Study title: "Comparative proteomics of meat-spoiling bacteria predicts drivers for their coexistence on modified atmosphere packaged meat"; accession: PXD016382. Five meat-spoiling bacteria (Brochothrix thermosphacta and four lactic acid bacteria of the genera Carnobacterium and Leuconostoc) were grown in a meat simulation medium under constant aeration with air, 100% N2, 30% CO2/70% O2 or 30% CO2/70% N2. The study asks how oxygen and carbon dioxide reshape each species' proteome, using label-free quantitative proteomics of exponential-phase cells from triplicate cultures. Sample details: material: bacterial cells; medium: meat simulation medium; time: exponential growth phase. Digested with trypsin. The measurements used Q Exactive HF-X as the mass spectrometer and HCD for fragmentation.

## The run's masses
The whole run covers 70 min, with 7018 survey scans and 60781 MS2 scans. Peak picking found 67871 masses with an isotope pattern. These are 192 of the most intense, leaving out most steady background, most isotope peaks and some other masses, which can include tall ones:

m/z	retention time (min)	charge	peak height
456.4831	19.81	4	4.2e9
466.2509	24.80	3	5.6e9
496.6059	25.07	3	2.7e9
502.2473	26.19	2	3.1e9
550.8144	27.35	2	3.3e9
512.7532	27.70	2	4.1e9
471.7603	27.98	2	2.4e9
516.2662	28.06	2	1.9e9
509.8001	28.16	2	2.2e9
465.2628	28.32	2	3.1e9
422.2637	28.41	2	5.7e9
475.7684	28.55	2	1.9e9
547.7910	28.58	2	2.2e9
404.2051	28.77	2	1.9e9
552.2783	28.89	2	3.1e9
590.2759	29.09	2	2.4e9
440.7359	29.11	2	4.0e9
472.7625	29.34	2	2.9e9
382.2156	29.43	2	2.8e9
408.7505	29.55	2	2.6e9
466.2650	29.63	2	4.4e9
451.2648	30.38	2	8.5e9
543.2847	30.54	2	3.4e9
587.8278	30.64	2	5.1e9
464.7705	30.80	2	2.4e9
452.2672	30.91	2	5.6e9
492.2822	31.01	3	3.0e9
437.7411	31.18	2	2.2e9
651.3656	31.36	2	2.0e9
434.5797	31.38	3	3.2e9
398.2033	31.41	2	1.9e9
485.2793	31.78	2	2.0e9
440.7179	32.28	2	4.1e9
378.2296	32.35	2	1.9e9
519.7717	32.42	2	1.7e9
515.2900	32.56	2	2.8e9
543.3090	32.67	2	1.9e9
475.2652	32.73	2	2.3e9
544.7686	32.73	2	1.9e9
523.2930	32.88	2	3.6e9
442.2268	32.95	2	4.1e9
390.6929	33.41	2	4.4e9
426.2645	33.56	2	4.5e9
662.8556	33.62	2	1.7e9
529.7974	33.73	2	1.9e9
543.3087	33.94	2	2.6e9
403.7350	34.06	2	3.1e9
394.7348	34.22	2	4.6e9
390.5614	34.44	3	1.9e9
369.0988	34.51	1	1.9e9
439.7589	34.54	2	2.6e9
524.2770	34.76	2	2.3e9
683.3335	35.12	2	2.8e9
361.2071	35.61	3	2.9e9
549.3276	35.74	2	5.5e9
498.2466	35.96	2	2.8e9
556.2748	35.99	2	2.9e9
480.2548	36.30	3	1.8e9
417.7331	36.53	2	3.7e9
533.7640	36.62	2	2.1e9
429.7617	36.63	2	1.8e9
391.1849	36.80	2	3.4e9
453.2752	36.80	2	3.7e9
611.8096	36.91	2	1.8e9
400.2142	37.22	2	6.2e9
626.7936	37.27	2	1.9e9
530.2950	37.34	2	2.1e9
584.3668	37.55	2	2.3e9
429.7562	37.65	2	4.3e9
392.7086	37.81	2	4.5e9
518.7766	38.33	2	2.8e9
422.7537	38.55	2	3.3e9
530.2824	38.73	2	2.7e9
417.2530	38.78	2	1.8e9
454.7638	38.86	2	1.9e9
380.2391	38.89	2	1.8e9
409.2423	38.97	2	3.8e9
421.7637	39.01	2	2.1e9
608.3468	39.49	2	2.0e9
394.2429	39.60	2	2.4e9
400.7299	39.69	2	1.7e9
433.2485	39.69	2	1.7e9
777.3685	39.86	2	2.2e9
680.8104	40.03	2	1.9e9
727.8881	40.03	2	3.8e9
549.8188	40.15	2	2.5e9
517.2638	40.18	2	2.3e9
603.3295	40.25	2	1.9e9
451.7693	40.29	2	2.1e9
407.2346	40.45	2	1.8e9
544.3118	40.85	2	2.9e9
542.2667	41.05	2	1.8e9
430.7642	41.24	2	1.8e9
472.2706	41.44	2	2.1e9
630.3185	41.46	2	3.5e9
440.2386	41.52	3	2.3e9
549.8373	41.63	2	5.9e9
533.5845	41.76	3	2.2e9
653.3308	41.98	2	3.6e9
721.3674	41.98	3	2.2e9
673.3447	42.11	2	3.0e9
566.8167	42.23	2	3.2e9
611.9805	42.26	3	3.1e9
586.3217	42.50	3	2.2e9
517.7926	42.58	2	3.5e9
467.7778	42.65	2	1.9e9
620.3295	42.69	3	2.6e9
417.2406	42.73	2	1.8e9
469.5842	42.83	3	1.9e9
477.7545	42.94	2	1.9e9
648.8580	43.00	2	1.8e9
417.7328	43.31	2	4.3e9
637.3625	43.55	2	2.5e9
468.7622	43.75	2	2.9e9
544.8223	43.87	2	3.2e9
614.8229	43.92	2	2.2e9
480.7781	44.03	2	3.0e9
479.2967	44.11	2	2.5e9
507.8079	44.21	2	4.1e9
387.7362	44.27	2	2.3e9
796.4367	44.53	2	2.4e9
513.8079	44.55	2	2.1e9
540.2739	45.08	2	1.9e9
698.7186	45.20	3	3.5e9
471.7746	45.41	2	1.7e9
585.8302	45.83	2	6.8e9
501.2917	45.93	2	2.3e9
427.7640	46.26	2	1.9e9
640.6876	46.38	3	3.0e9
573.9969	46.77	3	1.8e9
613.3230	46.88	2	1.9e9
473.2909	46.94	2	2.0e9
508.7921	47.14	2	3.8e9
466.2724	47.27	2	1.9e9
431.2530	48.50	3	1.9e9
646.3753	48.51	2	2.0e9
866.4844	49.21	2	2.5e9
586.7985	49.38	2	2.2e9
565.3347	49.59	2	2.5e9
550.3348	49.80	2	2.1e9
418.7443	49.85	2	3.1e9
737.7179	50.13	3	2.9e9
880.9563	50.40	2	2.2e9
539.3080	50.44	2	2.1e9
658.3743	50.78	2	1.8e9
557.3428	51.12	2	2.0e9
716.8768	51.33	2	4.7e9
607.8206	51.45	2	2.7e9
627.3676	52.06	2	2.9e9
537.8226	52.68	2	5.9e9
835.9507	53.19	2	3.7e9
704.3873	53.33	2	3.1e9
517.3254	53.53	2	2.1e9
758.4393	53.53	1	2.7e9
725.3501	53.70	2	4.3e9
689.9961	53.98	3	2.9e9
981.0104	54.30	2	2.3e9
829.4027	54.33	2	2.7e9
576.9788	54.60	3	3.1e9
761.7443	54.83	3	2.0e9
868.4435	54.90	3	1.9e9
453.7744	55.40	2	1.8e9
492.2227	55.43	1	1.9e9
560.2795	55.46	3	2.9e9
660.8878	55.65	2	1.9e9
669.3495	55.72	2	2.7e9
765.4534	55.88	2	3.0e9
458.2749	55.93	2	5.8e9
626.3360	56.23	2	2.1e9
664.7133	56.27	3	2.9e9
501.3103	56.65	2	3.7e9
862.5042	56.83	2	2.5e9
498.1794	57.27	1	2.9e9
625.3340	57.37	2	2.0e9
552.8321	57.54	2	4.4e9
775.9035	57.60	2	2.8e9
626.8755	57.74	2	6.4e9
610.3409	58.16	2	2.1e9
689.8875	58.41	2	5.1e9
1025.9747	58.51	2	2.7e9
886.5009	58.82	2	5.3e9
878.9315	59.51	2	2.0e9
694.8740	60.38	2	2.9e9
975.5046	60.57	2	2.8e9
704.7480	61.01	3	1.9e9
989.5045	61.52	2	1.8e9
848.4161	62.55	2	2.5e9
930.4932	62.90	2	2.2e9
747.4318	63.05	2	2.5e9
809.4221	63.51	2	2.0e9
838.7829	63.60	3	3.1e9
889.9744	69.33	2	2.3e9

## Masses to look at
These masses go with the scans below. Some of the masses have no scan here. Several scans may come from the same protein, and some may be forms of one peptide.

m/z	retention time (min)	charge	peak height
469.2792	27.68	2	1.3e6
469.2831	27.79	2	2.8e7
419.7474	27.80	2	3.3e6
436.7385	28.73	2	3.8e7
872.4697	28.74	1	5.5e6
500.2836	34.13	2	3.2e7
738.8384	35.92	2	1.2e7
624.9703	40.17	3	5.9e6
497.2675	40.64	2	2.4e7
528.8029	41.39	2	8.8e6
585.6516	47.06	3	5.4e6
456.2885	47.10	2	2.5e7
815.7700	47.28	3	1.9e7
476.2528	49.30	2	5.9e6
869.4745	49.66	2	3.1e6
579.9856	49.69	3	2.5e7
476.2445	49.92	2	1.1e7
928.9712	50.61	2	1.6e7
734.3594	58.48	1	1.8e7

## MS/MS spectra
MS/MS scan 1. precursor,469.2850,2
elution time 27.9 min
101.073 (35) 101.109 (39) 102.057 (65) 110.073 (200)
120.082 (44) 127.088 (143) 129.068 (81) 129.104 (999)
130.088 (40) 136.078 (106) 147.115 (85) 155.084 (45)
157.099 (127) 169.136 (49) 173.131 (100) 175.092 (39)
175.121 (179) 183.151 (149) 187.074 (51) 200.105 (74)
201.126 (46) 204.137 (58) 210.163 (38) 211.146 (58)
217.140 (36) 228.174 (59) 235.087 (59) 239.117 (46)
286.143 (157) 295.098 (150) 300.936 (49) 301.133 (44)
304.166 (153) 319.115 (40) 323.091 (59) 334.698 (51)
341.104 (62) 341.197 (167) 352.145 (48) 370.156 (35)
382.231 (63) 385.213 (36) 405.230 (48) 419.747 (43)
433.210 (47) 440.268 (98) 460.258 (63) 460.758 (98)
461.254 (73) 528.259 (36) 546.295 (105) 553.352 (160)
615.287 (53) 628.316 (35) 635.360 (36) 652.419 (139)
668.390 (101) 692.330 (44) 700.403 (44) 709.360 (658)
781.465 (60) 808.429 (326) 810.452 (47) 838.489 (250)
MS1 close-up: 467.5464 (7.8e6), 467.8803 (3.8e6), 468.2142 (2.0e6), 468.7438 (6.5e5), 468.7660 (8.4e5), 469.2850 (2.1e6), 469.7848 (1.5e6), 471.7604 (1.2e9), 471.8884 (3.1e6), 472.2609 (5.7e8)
Peak annotations: 147.12 -> y1 | 204.14 -> y2 | 341.20 -> y3 | 440.27 -> y4 | 553.35 -> y5 | 652.42 -> y6 | 781.47 -> y7 | 838.49 -> y8 | 419.75 -> y8++ | 157.10 -> b2 | 286.14 -> b3 | 385.21 -> b4 | 130.09 -> y1-NH3 | 382.23 -> y7-H2O++ | 129.10 -> a2 | 187.07 -> GE internal | 101.11 -> imm(K) | 102.06 -> imm(E) | 110.07 -> imm(H)
Top candidate: VGEVIVHGK 0.99
Looks chimeric with: KVYLEER [z=2] - 175.12 -> y1 | 228.17 -> b2 | 304.17 -> y2 | 433.21 -> y3 | 546.30 -> y4 | 709.36 -> y5 | 808.43 -> y6

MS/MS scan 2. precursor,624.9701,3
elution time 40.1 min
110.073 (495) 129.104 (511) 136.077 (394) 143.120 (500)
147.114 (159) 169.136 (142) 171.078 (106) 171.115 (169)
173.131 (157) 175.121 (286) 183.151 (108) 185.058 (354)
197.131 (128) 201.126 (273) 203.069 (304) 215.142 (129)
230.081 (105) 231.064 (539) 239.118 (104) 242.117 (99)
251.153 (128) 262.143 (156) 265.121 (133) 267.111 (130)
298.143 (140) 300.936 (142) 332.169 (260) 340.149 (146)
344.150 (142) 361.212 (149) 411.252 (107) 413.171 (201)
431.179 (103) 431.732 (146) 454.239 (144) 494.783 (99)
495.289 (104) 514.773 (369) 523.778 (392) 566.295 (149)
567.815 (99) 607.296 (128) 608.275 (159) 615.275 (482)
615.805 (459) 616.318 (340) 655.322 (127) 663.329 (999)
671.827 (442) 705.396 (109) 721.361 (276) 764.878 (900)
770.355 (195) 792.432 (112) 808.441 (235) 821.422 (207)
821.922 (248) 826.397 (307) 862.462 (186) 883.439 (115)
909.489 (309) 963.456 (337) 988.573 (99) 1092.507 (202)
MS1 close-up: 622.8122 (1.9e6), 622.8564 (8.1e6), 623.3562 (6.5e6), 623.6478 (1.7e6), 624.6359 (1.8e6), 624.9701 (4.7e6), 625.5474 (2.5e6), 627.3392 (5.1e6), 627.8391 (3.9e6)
Peak annotations: 175.12 -> y1 | 663.33 -> y5 | 332.17 -> y5++ | 826.40 -> y6 | 963.46 -> y7 | 1092.51 -> y8 | 671.83 -> y10++ | 721.36 -> y11++ | 764.88 -> y12++ | 821.42 -> y13++ | 231.06 -> b2 | 344.15 -> b3 | 431.18 -> b4 | 413.17 -> b4-H2O | 203.07 -> a2 | 173.13 -> LS-CO internal | 201.13 -> LS internal | 239.12 -> HE-CO internal | 251.15 -> IH internal | 267.11 -> HE internal | 110.07 -> imm(H) | 136.08 -> imm(Y) | 821.92 -> y13++ M+1
Top candidate: DDLSVIHEHYPNNYR via the M+1 peak 0.99

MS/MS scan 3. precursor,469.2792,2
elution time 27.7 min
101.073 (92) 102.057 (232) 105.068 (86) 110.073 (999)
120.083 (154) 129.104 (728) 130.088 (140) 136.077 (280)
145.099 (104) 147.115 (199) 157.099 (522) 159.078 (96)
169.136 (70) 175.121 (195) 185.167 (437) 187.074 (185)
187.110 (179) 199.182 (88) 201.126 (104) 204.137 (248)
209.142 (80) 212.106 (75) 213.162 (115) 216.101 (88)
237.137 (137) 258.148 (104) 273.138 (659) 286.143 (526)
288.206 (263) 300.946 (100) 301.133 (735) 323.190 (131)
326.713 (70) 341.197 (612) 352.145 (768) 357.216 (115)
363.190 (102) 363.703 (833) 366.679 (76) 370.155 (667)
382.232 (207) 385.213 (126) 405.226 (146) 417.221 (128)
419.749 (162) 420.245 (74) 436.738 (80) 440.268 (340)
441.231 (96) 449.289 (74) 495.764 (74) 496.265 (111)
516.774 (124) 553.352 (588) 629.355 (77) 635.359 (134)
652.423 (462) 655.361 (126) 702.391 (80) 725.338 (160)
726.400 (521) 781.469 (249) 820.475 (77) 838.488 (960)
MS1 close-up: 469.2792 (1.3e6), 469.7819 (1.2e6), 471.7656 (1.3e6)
The same precursor as scan 1 and at about the same time. Shared peaks include that scan's y2, y3, y4, y5, y6, y7, y8 and y8++.
Peak annotations: 147.12 -> y1 | 204.14 -> y2 | 341.20 -> y3 | 440.27 -> y4 | 553.35 -> y5 | 652.42 -> y6 | 326.71 -> y6++ | 781.47 -> y7 | 838.49 -> y8 | 419.75 -> y8++ | 157.10 -> b2 | 286.14 -> b3 | 385.21 -> b4 | 130.09 -> y1-NH3 | 187.11 -> y2-NH3 | 382.23 -> y7-H2O++ | 820.48 -> y8-H2O | 129.10 -> a2 | 258.15 -> a3 | 357.22 -> a4 | 159.08 -> GE-CO internal | 185.17 -> VI-CO internal | 187.07 -> GE internal | 209.14 -> VH-CO internal | 213.16 -> VI internal | 237.14 -> VH internal | 449.29 -> VIVH internal | 102.06 -> imm(E) | 110.07 -> imm(H)
Top candidate: VGEVIVHGK 0.90

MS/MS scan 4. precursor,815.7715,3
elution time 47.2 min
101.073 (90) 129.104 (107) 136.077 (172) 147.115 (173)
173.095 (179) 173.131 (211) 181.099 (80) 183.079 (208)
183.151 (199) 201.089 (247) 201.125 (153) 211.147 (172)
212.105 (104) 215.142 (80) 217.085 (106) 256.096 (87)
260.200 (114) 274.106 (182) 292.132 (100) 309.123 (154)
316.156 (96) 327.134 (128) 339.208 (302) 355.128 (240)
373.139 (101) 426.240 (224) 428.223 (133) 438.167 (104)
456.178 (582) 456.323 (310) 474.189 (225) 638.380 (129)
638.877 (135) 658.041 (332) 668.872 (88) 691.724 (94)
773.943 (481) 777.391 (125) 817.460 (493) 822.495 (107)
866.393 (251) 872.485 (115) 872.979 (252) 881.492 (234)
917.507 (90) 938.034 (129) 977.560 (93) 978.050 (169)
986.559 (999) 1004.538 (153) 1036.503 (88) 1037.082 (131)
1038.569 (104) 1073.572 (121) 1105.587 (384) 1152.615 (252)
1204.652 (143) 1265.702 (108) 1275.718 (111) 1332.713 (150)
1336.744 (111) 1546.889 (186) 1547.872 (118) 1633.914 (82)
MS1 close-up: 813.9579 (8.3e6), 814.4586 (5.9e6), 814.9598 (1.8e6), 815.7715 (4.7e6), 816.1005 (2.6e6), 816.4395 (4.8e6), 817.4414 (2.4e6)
Peak annotations: 147.12 -> y1 | 260.20 -> y2 | 456.32 -> y4 | 822.50 -> y7 | 1038.57 -> y9 | 1152.62 -> y10 | 1265.70 -> y11 | 1336.74 -> y12 | 668.87 -> y12++ | 1546.89 -> y14 | 773.94 -> y14++ | 1633.91 -> y15 | 817.46 -> y15++ | 881.49 -> y16++ | 938.03 -> y17++ | 986.56 -> y18++ | 1037.08 -> y19++ | 201.09 -> b2 | 373.14 -> b4 | 474.19 -> b5 | 129.10 -> y1-H2O | 872.49 -> y16-H2O++ | 872.98 -> y16-NH3++ | 977.56 -> y18-H2O++ | 978.05 -> y18-NH3++ | 183.08 -> b2-H2O | 355.13 -> b4-H2O | 456.18 -> b5-H2O | 173.10 -> a2 | 183.15 -> PL-CO internal | 211.15 -> PL internal | 217.09 -> DT internal | 256.10 -> GDT-H2O internal | 274.11 -> GDT internal | 339.21 -> PLQ internal | 426.24 -> PLQS internal | 101.07 -> imm(Q)
Top candidate: EAGDTPLQSPIAINSEHTQPVIK 0.99
Looks chimeric with: EAVGAVTSAEIGAEISK [z=2] - 428.22 -> b5 | 917.51 -> y9 | 1004.54 -> y10 | 1105.59 -> y11 | 1204.65 -> y12 | 1332.71 -> y14

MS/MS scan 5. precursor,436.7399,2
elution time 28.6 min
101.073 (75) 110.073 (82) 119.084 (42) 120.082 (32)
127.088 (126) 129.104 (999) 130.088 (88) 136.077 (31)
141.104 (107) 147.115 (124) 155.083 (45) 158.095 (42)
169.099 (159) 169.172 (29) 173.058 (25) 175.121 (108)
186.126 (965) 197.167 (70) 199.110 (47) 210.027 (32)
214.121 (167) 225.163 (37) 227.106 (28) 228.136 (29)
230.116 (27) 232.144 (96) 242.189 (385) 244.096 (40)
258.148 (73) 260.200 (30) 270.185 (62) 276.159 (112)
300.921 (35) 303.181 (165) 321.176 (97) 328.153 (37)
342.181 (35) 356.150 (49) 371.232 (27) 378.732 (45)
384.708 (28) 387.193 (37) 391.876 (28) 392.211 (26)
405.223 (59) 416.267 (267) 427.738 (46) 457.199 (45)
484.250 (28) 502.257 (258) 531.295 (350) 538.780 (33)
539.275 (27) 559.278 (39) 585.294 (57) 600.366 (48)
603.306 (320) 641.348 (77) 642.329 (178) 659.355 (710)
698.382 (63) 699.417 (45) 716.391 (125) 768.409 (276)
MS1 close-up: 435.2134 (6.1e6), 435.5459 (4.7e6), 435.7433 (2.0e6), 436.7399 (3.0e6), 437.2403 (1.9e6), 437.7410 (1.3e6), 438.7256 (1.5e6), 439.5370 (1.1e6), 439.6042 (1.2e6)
Peak annotations: 175.12 -> y1 | 232.14 -> y2 | 303.18 -> y3 | 416.27 -> y4 | 531.30 -> y5 | 659.36 -> y6 | 214.12 -> b2 | 342.18 -> b3 | 158.10 -> y1-NH3 | 641.35 -> y6-H2O | 642.33 -> y6-NH3 | 321.18 -> y6-H2O++ | 186.13 -> a2 | 427.74 -> p-H2O++ | 228.14 -> VQ internal | 244.10 -> QD internal | 101.07 -> imm(Q)
Top candidate: NVQDIAGR 0.99

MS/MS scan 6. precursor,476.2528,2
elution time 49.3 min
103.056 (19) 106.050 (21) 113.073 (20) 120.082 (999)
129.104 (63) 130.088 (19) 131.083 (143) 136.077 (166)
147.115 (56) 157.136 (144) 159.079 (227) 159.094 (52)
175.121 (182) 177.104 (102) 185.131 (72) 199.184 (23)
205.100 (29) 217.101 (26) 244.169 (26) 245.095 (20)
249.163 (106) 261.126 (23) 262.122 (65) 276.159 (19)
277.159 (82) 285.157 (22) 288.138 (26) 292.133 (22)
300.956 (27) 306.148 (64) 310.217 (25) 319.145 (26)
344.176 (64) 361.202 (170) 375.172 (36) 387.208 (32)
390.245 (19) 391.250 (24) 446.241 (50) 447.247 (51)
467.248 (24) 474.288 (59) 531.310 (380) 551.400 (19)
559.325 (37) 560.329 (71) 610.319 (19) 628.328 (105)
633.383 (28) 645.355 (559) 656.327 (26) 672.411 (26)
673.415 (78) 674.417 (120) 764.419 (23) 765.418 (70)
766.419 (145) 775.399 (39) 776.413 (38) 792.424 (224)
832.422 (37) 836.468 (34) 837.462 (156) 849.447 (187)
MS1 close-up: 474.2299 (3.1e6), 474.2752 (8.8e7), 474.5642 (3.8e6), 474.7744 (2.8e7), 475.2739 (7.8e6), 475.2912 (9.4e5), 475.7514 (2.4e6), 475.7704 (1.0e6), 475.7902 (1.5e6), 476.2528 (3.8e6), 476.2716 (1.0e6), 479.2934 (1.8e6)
Peak annotations: 175.12 -> y1 | 361.20 -> y2 | 474.29 -> y3 | 531.31 -> y4 | 645.36 -> y5 | 792.42 -> y6 | 849.45 -> y7 | 159.08 -> b2 | 306.15 -> b3 | 344.18 -> y2-NH3 | 628.33 -> y5-NH3 | 775.40 -> y6-NH3 | 832.42 -> y7-NH3 | 288.14 -> b3-H2O | 131.08 -> a2 | 177.10 -> GF-CO internal | 205.10 -> GF internal | 262.12 -> FN internal | 285.16 -> NGL internal | 319.15 -> GFN internal | 120.08 -> imm(F) | 159.09 -> imm(W)
Top candidate: TGFNGLWR via the M+1 peak 0.99

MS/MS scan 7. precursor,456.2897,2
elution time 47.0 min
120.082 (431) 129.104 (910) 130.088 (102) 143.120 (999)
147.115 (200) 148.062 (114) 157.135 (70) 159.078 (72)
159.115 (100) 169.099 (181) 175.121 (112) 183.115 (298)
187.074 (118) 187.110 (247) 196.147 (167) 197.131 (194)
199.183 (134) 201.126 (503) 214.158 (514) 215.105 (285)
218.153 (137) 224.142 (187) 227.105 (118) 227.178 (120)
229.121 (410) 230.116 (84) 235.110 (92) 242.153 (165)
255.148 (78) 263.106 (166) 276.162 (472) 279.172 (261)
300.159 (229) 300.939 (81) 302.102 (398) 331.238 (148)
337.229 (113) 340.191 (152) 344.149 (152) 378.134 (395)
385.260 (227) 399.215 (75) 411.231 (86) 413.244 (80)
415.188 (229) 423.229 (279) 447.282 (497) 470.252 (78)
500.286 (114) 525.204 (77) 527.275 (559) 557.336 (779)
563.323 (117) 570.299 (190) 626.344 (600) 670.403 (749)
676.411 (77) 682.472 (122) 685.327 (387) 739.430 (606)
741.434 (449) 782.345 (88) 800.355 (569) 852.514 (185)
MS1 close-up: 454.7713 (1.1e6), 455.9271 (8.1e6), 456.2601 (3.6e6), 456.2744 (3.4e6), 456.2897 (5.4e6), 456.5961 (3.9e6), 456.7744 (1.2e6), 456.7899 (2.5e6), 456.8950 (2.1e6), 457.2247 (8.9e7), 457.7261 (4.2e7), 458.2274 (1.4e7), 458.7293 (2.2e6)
Peak annotations: 147.12 -> y1 | 218.15 -> y2 | 331.24 -> y3 | 557.34 -> y5 | 279.17 -> y5++ | 242.15 -> b2 | 129.10 -> y1-H2O | 130.09 -> y1-NH3 | 201.13 -> y2-NH3 | 224.14 -> b2-H2O | 337.23 -> b3-H2O | 563.32 -> b5-H2O | 676.41 -> b6-H2O | 214.16 -> a2 | 447.28 -> p-H2O++ | 340.19 -> LPE internal | 411.23 -> PELA internal
Top candidate: QLLPELAK 0.99
Looks chimeric with: VDADLIIVGAHSR [z=3] - 175.12 -> y1 | 215.11 -> b2 | 399.22 -> y3 | 470.25 -> y4 | 527.28 -> y5 | 626.34 -> y6 | 739.43 -> y7 | 852.51 -> y8

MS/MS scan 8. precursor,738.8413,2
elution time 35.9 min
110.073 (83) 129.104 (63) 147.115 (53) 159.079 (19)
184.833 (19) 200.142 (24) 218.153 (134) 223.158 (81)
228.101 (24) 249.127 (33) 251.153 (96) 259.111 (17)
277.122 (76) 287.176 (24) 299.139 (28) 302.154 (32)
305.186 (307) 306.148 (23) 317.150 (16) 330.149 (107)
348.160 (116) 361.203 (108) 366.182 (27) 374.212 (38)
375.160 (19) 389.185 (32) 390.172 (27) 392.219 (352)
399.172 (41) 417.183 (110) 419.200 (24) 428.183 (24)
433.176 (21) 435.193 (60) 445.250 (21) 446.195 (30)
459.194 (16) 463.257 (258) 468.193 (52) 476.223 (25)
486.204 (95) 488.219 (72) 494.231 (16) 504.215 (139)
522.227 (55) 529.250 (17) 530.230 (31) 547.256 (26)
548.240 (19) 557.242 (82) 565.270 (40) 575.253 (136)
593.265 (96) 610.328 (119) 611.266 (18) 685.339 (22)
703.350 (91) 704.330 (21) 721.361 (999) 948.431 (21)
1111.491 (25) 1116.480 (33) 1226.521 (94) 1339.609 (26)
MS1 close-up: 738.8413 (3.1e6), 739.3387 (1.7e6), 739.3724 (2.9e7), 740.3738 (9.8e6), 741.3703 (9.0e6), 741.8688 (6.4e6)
Peak annotations: 361.20 -> y2 | 948.43 -> y7 | 1111.49 -> y8 | 1226.52 -> y9 | 1339.61 -> y10 | 251.15 -> b2 | 366.18 -> b3 | 529.25 -> b4 | 1116.48 -> b9 | 223.16 -> a2 | 110.07 -> imm(H)
Top candidate: HLDYSQQEDWR 0.99

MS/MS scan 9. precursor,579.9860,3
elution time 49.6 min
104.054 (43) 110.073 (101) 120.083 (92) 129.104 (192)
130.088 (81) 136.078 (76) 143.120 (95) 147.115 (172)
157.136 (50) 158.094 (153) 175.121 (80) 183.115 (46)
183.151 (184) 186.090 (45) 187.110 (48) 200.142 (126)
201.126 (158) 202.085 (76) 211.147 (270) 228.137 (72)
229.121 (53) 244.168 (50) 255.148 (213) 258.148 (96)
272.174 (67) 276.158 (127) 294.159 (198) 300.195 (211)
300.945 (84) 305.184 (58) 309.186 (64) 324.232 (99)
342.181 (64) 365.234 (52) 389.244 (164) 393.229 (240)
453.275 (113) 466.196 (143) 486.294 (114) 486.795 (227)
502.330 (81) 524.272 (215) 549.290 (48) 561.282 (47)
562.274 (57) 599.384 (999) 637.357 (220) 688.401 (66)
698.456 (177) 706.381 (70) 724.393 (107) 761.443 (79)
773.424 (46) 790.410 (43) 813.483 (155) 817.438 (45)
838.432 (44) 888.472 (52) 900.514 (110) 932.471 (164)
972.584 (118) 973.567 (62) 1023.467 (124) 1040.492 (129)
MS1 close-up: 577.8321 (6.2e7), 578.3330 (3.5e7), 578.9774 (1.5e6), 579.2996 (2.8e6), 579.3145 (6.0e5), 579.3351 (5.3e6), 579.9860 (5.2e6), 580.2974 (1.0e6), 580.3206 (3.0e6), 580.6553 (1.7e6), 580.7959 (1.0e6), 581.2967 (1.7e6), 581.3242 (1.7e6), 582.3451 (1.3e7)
Peak annotations: 147.12 -> y1 | 276.16 -> y2 | 389.24 -> y3 | 502.33 -> y4 | 599.38 -> y5 | 300.20 -> y5++ | 698.46 -> y6 | 813.48 -> y7 | 900.51 -> y8 | 294.16 -> b3 | 393.23 -> b4 | 524.27 -> b5 | 637.36 -> b6 | 724.39 -> b7 | 838.43 -> b8 | 1040.49 -> b10 | 130.09 -> y1-NH3 | 258.15 -> y2-H2O | 706.38 -> b7-H2O | 1023.47 -> b10-NH3 | 561.28 -> b11-H2O++ | 129.10 -> a2 | 365.23 -> a4 | 183.12 -> LS-H2O internal | 183.15 -> PL-CO internal | 201.13 -> LS internal | 202.09 -> SN internal | 211.15 -> PL internal | 324.23 -> PLI internal | 453.28 -> PLIE internal | 104.05 -> imm(M) | 110.07 -> imm(H)
Top candidate: GVHVMLSNSDVPLIEK 0.99

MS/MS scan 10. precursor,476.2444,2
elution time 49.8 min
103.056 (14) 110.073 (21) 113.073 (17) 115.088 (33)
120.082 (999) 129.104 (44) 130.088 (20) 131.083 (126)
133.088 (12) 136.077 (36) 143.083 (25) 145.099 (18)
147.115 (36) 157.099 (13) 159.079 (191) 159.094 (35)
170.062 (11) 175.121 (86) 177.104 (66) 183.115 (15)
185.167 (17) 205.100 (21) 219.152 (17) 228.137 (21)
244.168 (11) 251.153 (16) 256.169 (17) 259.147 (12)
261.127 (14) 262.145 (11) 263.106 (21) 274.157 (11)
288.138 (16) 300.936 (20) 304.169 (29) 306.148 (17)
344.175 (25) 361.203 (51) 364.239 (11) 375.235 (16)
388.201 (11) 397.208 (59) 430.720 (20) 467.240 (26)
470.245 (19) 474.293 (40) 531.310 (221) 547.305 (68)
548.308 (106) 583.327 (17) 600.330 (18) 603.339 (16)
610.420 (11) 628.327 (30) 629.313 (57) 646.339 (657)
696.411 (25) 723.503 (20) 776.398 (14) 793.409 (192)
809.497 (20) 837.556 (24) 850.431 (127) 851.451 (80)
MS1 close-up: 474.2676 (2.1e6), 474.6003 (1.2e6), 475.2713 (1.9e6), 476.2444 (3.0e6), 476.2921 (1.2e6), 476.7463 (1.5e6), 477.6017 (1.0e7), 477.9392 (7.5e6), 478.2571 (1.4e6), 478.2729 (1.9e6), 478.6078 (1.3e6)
Peak annotations: 175.12 -> y1 | 361.20 -> y2 | 474.29 -> y3 | 531.31 -> y4 | 646.34 -> y5 | 793.41 -> y6 | 397.21 -> y6++ | 850.43 -> y7 | 159.08 -> b2 | 306.15 -> b3 | 344.18 -> y2-NH3 | 629.31 -> y5-NH3 | 288.14 -> b3-H2O | 131.08 -> a2 | 467.24 -> p-H2O++ | 177.10 -> GF-CO internal | 205.10 -> GF internal | 263.11 -> FN(deam) internal | 120.08 -> imm(F) | 159.09 -> imm(W)
Top candidate: TGFN(deam)GLWR 0.99

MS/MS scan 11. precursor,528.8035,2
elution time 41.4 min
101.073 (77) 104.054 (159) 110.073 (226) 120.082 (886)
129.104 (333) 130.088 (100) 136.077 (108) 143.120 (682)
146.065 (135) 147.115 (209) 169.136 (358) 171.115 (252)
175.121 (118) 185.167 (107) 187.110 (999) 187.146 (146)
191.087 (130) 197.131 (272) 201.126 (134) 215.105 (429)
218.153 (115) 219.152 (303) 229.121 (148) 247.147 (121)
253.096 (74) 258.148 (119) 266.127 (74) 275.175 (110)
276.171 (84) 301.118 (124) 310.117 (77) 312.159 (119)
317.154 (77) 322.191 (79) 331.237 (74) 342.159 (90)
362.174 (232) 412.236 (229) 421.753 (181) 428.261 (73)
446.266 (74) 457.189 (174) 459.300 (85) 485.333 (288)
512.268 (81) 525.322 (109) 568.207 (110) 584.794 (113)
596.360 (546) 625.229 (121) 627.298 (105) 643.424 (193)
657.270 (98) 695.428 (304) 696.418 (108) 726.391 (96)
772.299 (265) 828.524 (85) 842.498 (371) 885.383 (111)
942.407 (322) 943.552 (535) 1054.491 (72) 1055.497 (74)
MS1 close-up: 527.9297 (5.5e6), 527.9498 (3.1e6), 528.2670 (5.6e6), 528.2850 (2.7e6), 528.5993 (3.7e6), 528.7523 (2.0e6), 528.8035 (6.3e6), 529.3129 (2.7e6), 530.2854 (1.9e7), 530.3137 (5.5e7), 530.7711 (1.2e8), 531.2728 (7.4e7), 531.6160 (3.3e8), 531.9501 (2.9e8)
Peak annotations: 147.12 -> y1 | 275.18 -> y2 | 412.24 -> y3 | 525.32 -> y4 | 596.36 -> y5 | 695.43 -> y6 | 842.50 -> y7 | 421.75 -> y7++ | 215.11 -> b2 | 362.17 -> b3 | 129.10 -> y1-H2O | 130.09 -> y1-NH3 | 258.15 -> y2-NH3 | 187.11 -> a2 | 322.19 -> ALH internal | 101.07 -> imm(Q) | 110.07 -> imm(H) | 120.08 -> imm(F)
Top candidate: DVFVALHQK 0.99

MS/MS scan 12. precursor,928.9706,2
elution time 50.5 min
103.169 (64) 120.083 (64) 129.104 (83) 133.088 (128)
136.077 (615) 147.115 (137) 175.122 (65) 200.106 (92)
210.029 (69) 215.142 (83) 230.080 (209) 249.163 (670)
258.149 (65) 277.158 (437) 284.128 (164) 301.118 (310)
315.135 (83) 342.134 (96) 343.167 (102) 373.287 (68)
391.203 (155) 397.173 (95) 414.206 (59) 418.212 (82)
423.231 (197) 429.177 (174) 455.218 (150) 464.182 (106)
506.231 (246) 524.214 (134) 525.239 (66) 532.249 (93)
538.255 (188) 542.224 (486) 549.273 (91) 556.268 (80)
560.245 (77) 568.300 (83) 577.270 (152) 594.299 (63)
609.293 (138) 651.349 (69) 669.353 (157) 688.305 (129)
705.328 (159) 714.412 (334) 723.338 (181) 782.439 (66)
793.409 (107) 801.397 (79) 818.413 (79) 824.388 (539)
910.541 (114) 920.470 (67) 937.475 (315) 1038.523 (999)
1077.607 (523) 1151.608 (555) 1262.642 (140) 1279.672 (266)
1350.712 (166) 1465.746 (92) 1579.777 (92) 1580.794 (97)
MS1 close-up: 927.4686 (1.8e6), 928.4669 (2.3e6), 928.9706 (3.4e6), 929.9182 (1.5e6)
Peak annotations: 147.12 -> y1 | 423.23 -> y3 | 538.26 -> y4 | 609.29 -> y5 | 723.34 -> y6 | 824.39 -> y7 | 937.48 -> y8 | 1038.52 -> y9 | 1151.61 -> y10 | 1279.67 -> y11 | 1350.71 -> y12 | 1465.75 -> y13 | 1579.78 -> y14 | 277.16 -> b2 | 391.20 -> b3 | 506.23 -> b4 | 577.27 -> b5 | 705.33 -> b6 | 818.41 -> b7 | 1580.79 -> b14 | 129.10 -> y1-H2O | 258.15 -> y2-H2O | 1262.64 -> y11-NH3 | 560.25 -> b5-NH3 | 688.31 -> b6-NH3 | 249.16 -> a2 | 549.27 -> a5 | 200.11 -> AQ internal | 215.14 -> IT internal | 230.08 -> ND internal | 301.12 -> NDA internal | 315.14 -> DAQ internal | 343.17 -> LND internal | 414.21 -> LNDA internal | 429.18 -> NDAQ internal | 120.08 -> imm(F) | 136.08 -> imm(Y)
Top candidate: YLNDAQITITNADFEK via the M+1 peak 0.99

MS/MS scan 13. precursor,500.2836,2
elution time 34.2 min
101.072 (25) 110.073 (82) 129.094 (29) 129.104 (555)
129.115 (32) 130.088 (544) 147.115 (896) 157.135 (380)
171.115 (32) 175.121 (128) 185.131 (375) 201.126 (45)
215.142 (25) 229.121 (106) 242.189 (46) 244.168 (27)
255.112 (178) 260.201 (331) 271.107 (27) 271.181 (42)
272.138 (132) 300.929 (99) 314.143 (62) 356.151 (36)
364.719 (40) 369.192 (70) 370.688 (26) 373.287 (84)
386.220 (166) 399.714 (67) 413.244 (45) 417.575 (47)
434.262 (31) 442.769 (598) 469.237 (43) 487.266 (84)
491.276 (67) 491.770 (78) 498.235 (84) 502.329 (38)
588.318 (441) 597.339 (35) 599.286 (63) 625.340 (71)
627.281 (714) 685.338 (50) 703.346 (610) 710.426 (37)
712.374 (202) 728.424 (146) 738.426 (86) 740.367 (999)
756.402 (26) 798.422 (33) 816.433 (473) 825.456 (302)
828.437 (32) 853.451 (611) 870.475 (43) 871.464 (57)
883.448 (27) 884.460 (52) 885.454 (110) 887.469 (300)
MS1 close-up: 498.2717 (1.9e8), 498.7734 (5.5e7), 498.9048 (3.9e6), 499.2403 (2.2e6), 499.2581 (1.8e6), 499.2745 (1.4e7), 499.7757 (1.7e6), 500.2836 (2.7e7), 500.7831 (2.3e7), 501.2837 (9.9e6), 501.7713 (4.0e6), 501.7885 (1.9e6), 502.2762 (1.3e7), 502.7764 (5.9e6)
Peak annotations: 147.12 -> y1 | 260.20 -> y2 | 373.29 -> y3 | 502.33 -> y4 | 728.42 -> y6 | 364.72 -> y6++ | 442.77 -> y7++ | 272.14 -> b2 | 369.19 -> b3 | 498.24 -> b4 | 627.28 -> b5 | 314.14 -> b5++ | 740.37 -> b6 | 370.69 -> b6++ | 853.45 -> b7 | 129.10 -> y1-H2O | 130.09 -> y1-NH3 | 242.19 -> y2-H2O | 255.11 -> b2-NH3 | 599.29 -> a5 | 712.37 -> a6 | 825.46 -> a7 | 491.28 -> p-H2O++ | 491.77 -> p-NH3++ | 356.15 -> PEE internal | 469.24 -> PEEL internal | 129.12 -> imm(R)
Top candidate: DRPEELLK 0.99
Looks chimeric with: IAIDTTPNR [z=2] - 175.12 -> y1 | 185.13 -> b2 | 386.22 -> y3 | 413.24 -> b4 | 487.27 -> y4 | 588.32 -> y5 | 703.35 -> y6 | 816.43 -> y7 | 887.47 -> y8

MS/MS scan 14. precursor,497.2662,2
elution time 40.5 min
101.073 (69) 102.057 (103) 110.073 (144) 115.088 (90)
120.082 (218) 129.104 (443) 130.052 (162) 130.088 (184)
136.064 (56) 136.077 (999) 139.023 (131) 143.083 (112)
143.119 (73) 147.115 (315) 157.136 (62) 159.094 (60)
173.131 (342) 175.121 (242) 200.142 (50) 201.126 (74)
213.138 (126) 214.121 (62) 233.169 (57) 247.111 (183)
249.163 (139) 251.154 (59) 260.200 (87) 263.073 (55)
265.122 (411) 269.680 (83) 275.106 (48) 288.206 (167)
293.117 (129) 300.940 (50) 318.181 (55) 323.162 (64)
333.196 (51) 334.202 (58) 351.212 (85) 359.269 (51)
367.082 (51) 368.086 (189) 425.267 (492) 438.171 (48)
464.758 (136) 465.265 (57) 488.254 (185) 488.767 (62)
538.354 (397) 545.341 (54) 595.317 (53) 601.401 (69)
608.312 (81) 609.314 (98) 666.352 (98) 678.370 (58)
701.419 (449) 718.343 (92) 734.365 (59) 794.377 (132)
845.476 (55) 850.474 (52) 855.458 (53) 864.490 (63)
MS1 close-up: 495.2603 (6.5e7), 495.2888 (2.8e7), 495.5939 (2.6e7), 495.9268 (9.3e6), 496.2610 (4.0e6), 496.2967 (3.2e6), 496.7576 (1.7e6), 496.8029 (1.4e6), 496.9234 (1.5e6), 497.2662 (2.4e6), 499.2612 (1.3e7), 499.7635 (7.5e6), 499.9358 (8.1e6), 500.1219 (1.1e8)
Peak annotations: 175.12 -> y1 | 288.21 -> y2 | 425.27 -> y3 | 538.35 -> y4 | 269.68 -> y4++ | 701.42 -> y5 | 351.21 -> y5++ | 864.49 -> y6 | 293.12 -> b2 | 275.11 -> b2-H2O | 438.17 -> b3-H2O | 102.06 -> a1 | 265.12 -> a2 | 251.15 -> LH internal | 110.07 -> imm(H) | 136.08 -> imm(Y)
Top candidate: EYYLHLR 0.99

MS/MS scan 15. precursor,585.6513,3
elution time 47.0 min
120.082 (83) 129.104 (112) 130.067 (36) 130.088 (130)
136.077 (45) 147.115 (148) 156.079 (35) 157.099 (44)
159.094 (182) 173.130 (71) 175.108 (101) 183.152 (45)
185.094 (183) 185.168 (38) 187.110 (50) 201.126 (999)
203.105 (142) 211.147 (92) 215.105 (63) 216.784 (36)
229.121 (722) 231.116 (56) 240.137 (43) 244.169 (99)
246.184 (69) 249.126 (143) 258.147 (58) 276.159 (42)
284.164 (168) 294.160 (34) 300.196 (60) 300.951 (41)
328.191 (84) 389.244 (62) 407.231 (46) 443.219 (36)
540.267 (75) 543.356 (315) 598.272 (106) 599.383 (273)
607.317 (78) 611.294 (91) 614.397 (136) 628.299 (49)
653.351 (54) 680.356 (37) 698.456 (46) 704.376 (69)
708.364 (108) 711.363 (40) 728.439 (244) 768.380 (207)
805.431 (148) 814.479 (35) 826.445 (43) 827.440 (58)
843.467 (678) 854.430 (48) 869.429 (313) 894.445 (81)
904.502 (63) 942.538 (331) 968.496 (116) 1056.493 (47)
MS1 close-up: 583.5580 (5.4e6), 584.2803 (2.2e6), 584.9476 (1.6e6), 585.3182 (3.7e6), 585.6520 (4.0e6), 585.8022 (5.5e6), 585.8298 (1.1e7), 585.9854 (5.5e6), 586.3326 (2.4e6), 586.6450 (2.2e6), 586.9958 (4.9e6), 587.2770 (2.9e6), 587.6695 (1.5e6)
Peak annotations: 147.12 -> y1 | 276.16 -> y2 | 389.24 -> y3 | 599.38 -> y5 | 300.20 -> y5++ | 698.46 -> y6 | 157.10 -> b2 | 294.16 -> b3 | 540.27 -> b5 | 653.35 -> b6 | 854.43 -> b8 | 1056.49 -> b10 | 130.09 -> y1-NH3 | 258.15 -> y2-H2O | 129.10 -> a2
Top candidate: GVHVM(ox)LSNSDVPLIEK via the M+1 peak 0.99

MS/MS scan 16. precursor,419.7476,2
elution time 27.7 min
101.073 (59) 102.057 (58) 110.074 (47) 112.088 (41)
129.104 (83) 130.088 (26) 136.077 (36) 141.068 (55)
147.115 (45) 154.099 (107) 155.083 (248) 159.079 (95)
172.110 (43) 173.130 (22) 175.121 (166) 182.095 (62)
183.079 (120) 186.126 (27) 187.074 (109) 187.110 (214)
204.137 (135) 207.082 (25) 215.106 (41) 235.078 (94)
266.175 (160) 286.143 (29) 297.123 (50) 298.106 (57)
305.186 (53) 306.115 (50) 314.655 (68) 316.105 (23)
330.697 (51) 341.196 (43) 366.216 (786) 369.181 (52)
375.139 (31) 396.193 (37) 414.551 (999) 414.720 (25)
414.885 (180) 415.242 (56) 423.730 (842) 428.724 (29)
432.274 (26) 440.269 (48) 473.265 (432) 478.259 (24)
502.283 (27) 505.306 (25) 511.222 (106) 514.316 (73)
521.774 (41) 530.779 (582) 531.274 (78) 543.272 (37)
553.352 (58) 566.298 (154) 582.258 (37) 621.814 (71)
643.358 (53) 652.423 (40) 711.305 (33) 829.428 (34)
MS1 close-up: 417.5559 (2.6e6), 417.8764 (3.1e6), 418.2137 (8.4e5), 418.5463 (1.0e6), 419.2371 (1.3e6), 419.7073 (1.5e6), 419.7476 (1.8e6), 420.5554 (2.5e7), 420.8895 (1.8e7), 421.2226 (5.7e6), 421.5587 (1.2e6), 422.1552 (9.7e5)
Compared with scan 3, the neutral mass is about 99.06 Da lighter. Recurring here: that scan's y1, y2, y3, y4, y5 and y6. Moved by the same mass: scan 3's b3 to 187.07 (b2 here), b4 to 286.14 (b3 here).
Peak annotations: 147.12 -> y1 | 204.14 -> y2 | 341.20 -> y3 | 440.27 -> y4 | 553.35 -> y5 | 652.42 -> y6 | 187.07 -> b2 | 286.14 -> b3 | 129.10 -> y1-H2O | 130.09 -> y1-NH3 | 186.13 -> y2-H2O | 187.11 -> y2-NH3 | 159.08 -> a2 | 102.06 -> imm(E) | 110.07 -> imm(H)
Top candidate: GEVIVHGK 0.90

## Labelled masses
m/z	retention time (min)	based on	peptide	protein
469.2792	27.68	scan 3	VGEVIVHGK	Site-specific DNA-methyltransferase (adenine-specific) (A0AB35FYL3)
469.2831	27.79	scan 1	VGEVIVHGK	Site-specific DNA-methyltransferase (adenine-specific) (A0AB35FYL3)
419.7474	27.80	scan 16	GEVIVHGK	Site-specific DNA-methyltransferase (adenine-specific) (A0AB35FYL3)
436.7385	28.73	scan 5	NVQDIAGR	carbonic anhydrase (A0AB35FWV9)
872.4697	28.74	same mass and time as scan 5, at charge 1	NVQDIAGR	carbonic anhydrase (A0AB35FWV9)
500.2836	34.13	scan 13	DRPEELLK	Site-specific DNA-methyltransferase (adenine-specific) (A0AB35FYL3)
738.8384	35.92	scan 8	HLDYSQQEDWR	carbonic anhydrase (A0AB35FWV9)
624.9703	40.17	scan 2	DDLSVIHEHYPNNYR via the M+1 peak	carbonic anhydrase (A0AB35FWV9)
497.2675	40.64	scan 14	EYYLHLR	Site-specific DNA-methyltransferase (adenine-specific) (A0AB35FYL3)
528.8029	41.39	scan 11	DVFVALHQK	Site-specific DNA-methyltransferase (adenine-specific) (A0AB35FYL3)
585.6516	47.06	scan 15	GVHVM(ox)LSNSDVPLIEK via the M+1 peak	Site-specific DNA-methyltransferase (adenine-specific) (A0AB35FYL3)
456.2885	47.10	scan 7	QLLPELAK	Site-specific DNA-methyltransferase (adenine-specific) (A0AB35FYL3)
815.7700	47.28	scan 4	EAGDTPLQSPIAINSEHTQPVIK	carbonic anhydrase (A0AB35FWV9)
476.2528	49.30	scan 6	TGFNGLWR via the M+1 peak	Site-specific DNA-methyltransferase (adenine-specific) (A0AB35FYL3)
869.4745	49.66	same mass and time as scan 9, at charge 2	GVHVMLSNSDVPLIEK	Site-specific DNA-methyltransferase (adenine-specific) (A0AB35FYL3)
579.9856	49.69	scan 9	GVHVMLSNSDVPLIEK	Site-specific DNA-methyltransferase (adenine-specific) (A0AB35FYL3)
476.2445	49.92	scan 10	TGFN(deam)GLWR	Site-specific DNA-methyltransferase (adenine-specific) (A0AB35FYL3)
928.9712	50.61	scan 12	YLNDAQITITNADFEK via the M+1 peak	Site-specific DNA-methyltransferase (adenine-specific) (A0AB35FYL3)
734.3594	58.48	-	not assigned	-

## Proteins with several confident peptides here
- Scans 1, 3, 6, 7, 9, 10, 11, 12, 13, 14, 15 and 16: 9 peptides of Site-specific DNA-methyltransferase (adenine-specific) (KII88_03935, A0AB35FYL3). These scans cover residues 9-16, 62-69, 81-87, 113-120, 151-166, 209-233 and 262-270 of its 270 residues.
- Scans 2, 4, 5 and 8: 4 peptides of carbonic anhydrase (KII88_00520, A0AB35FWV9). These scans cover residues 3-36 and 177-199 of its 208 residues.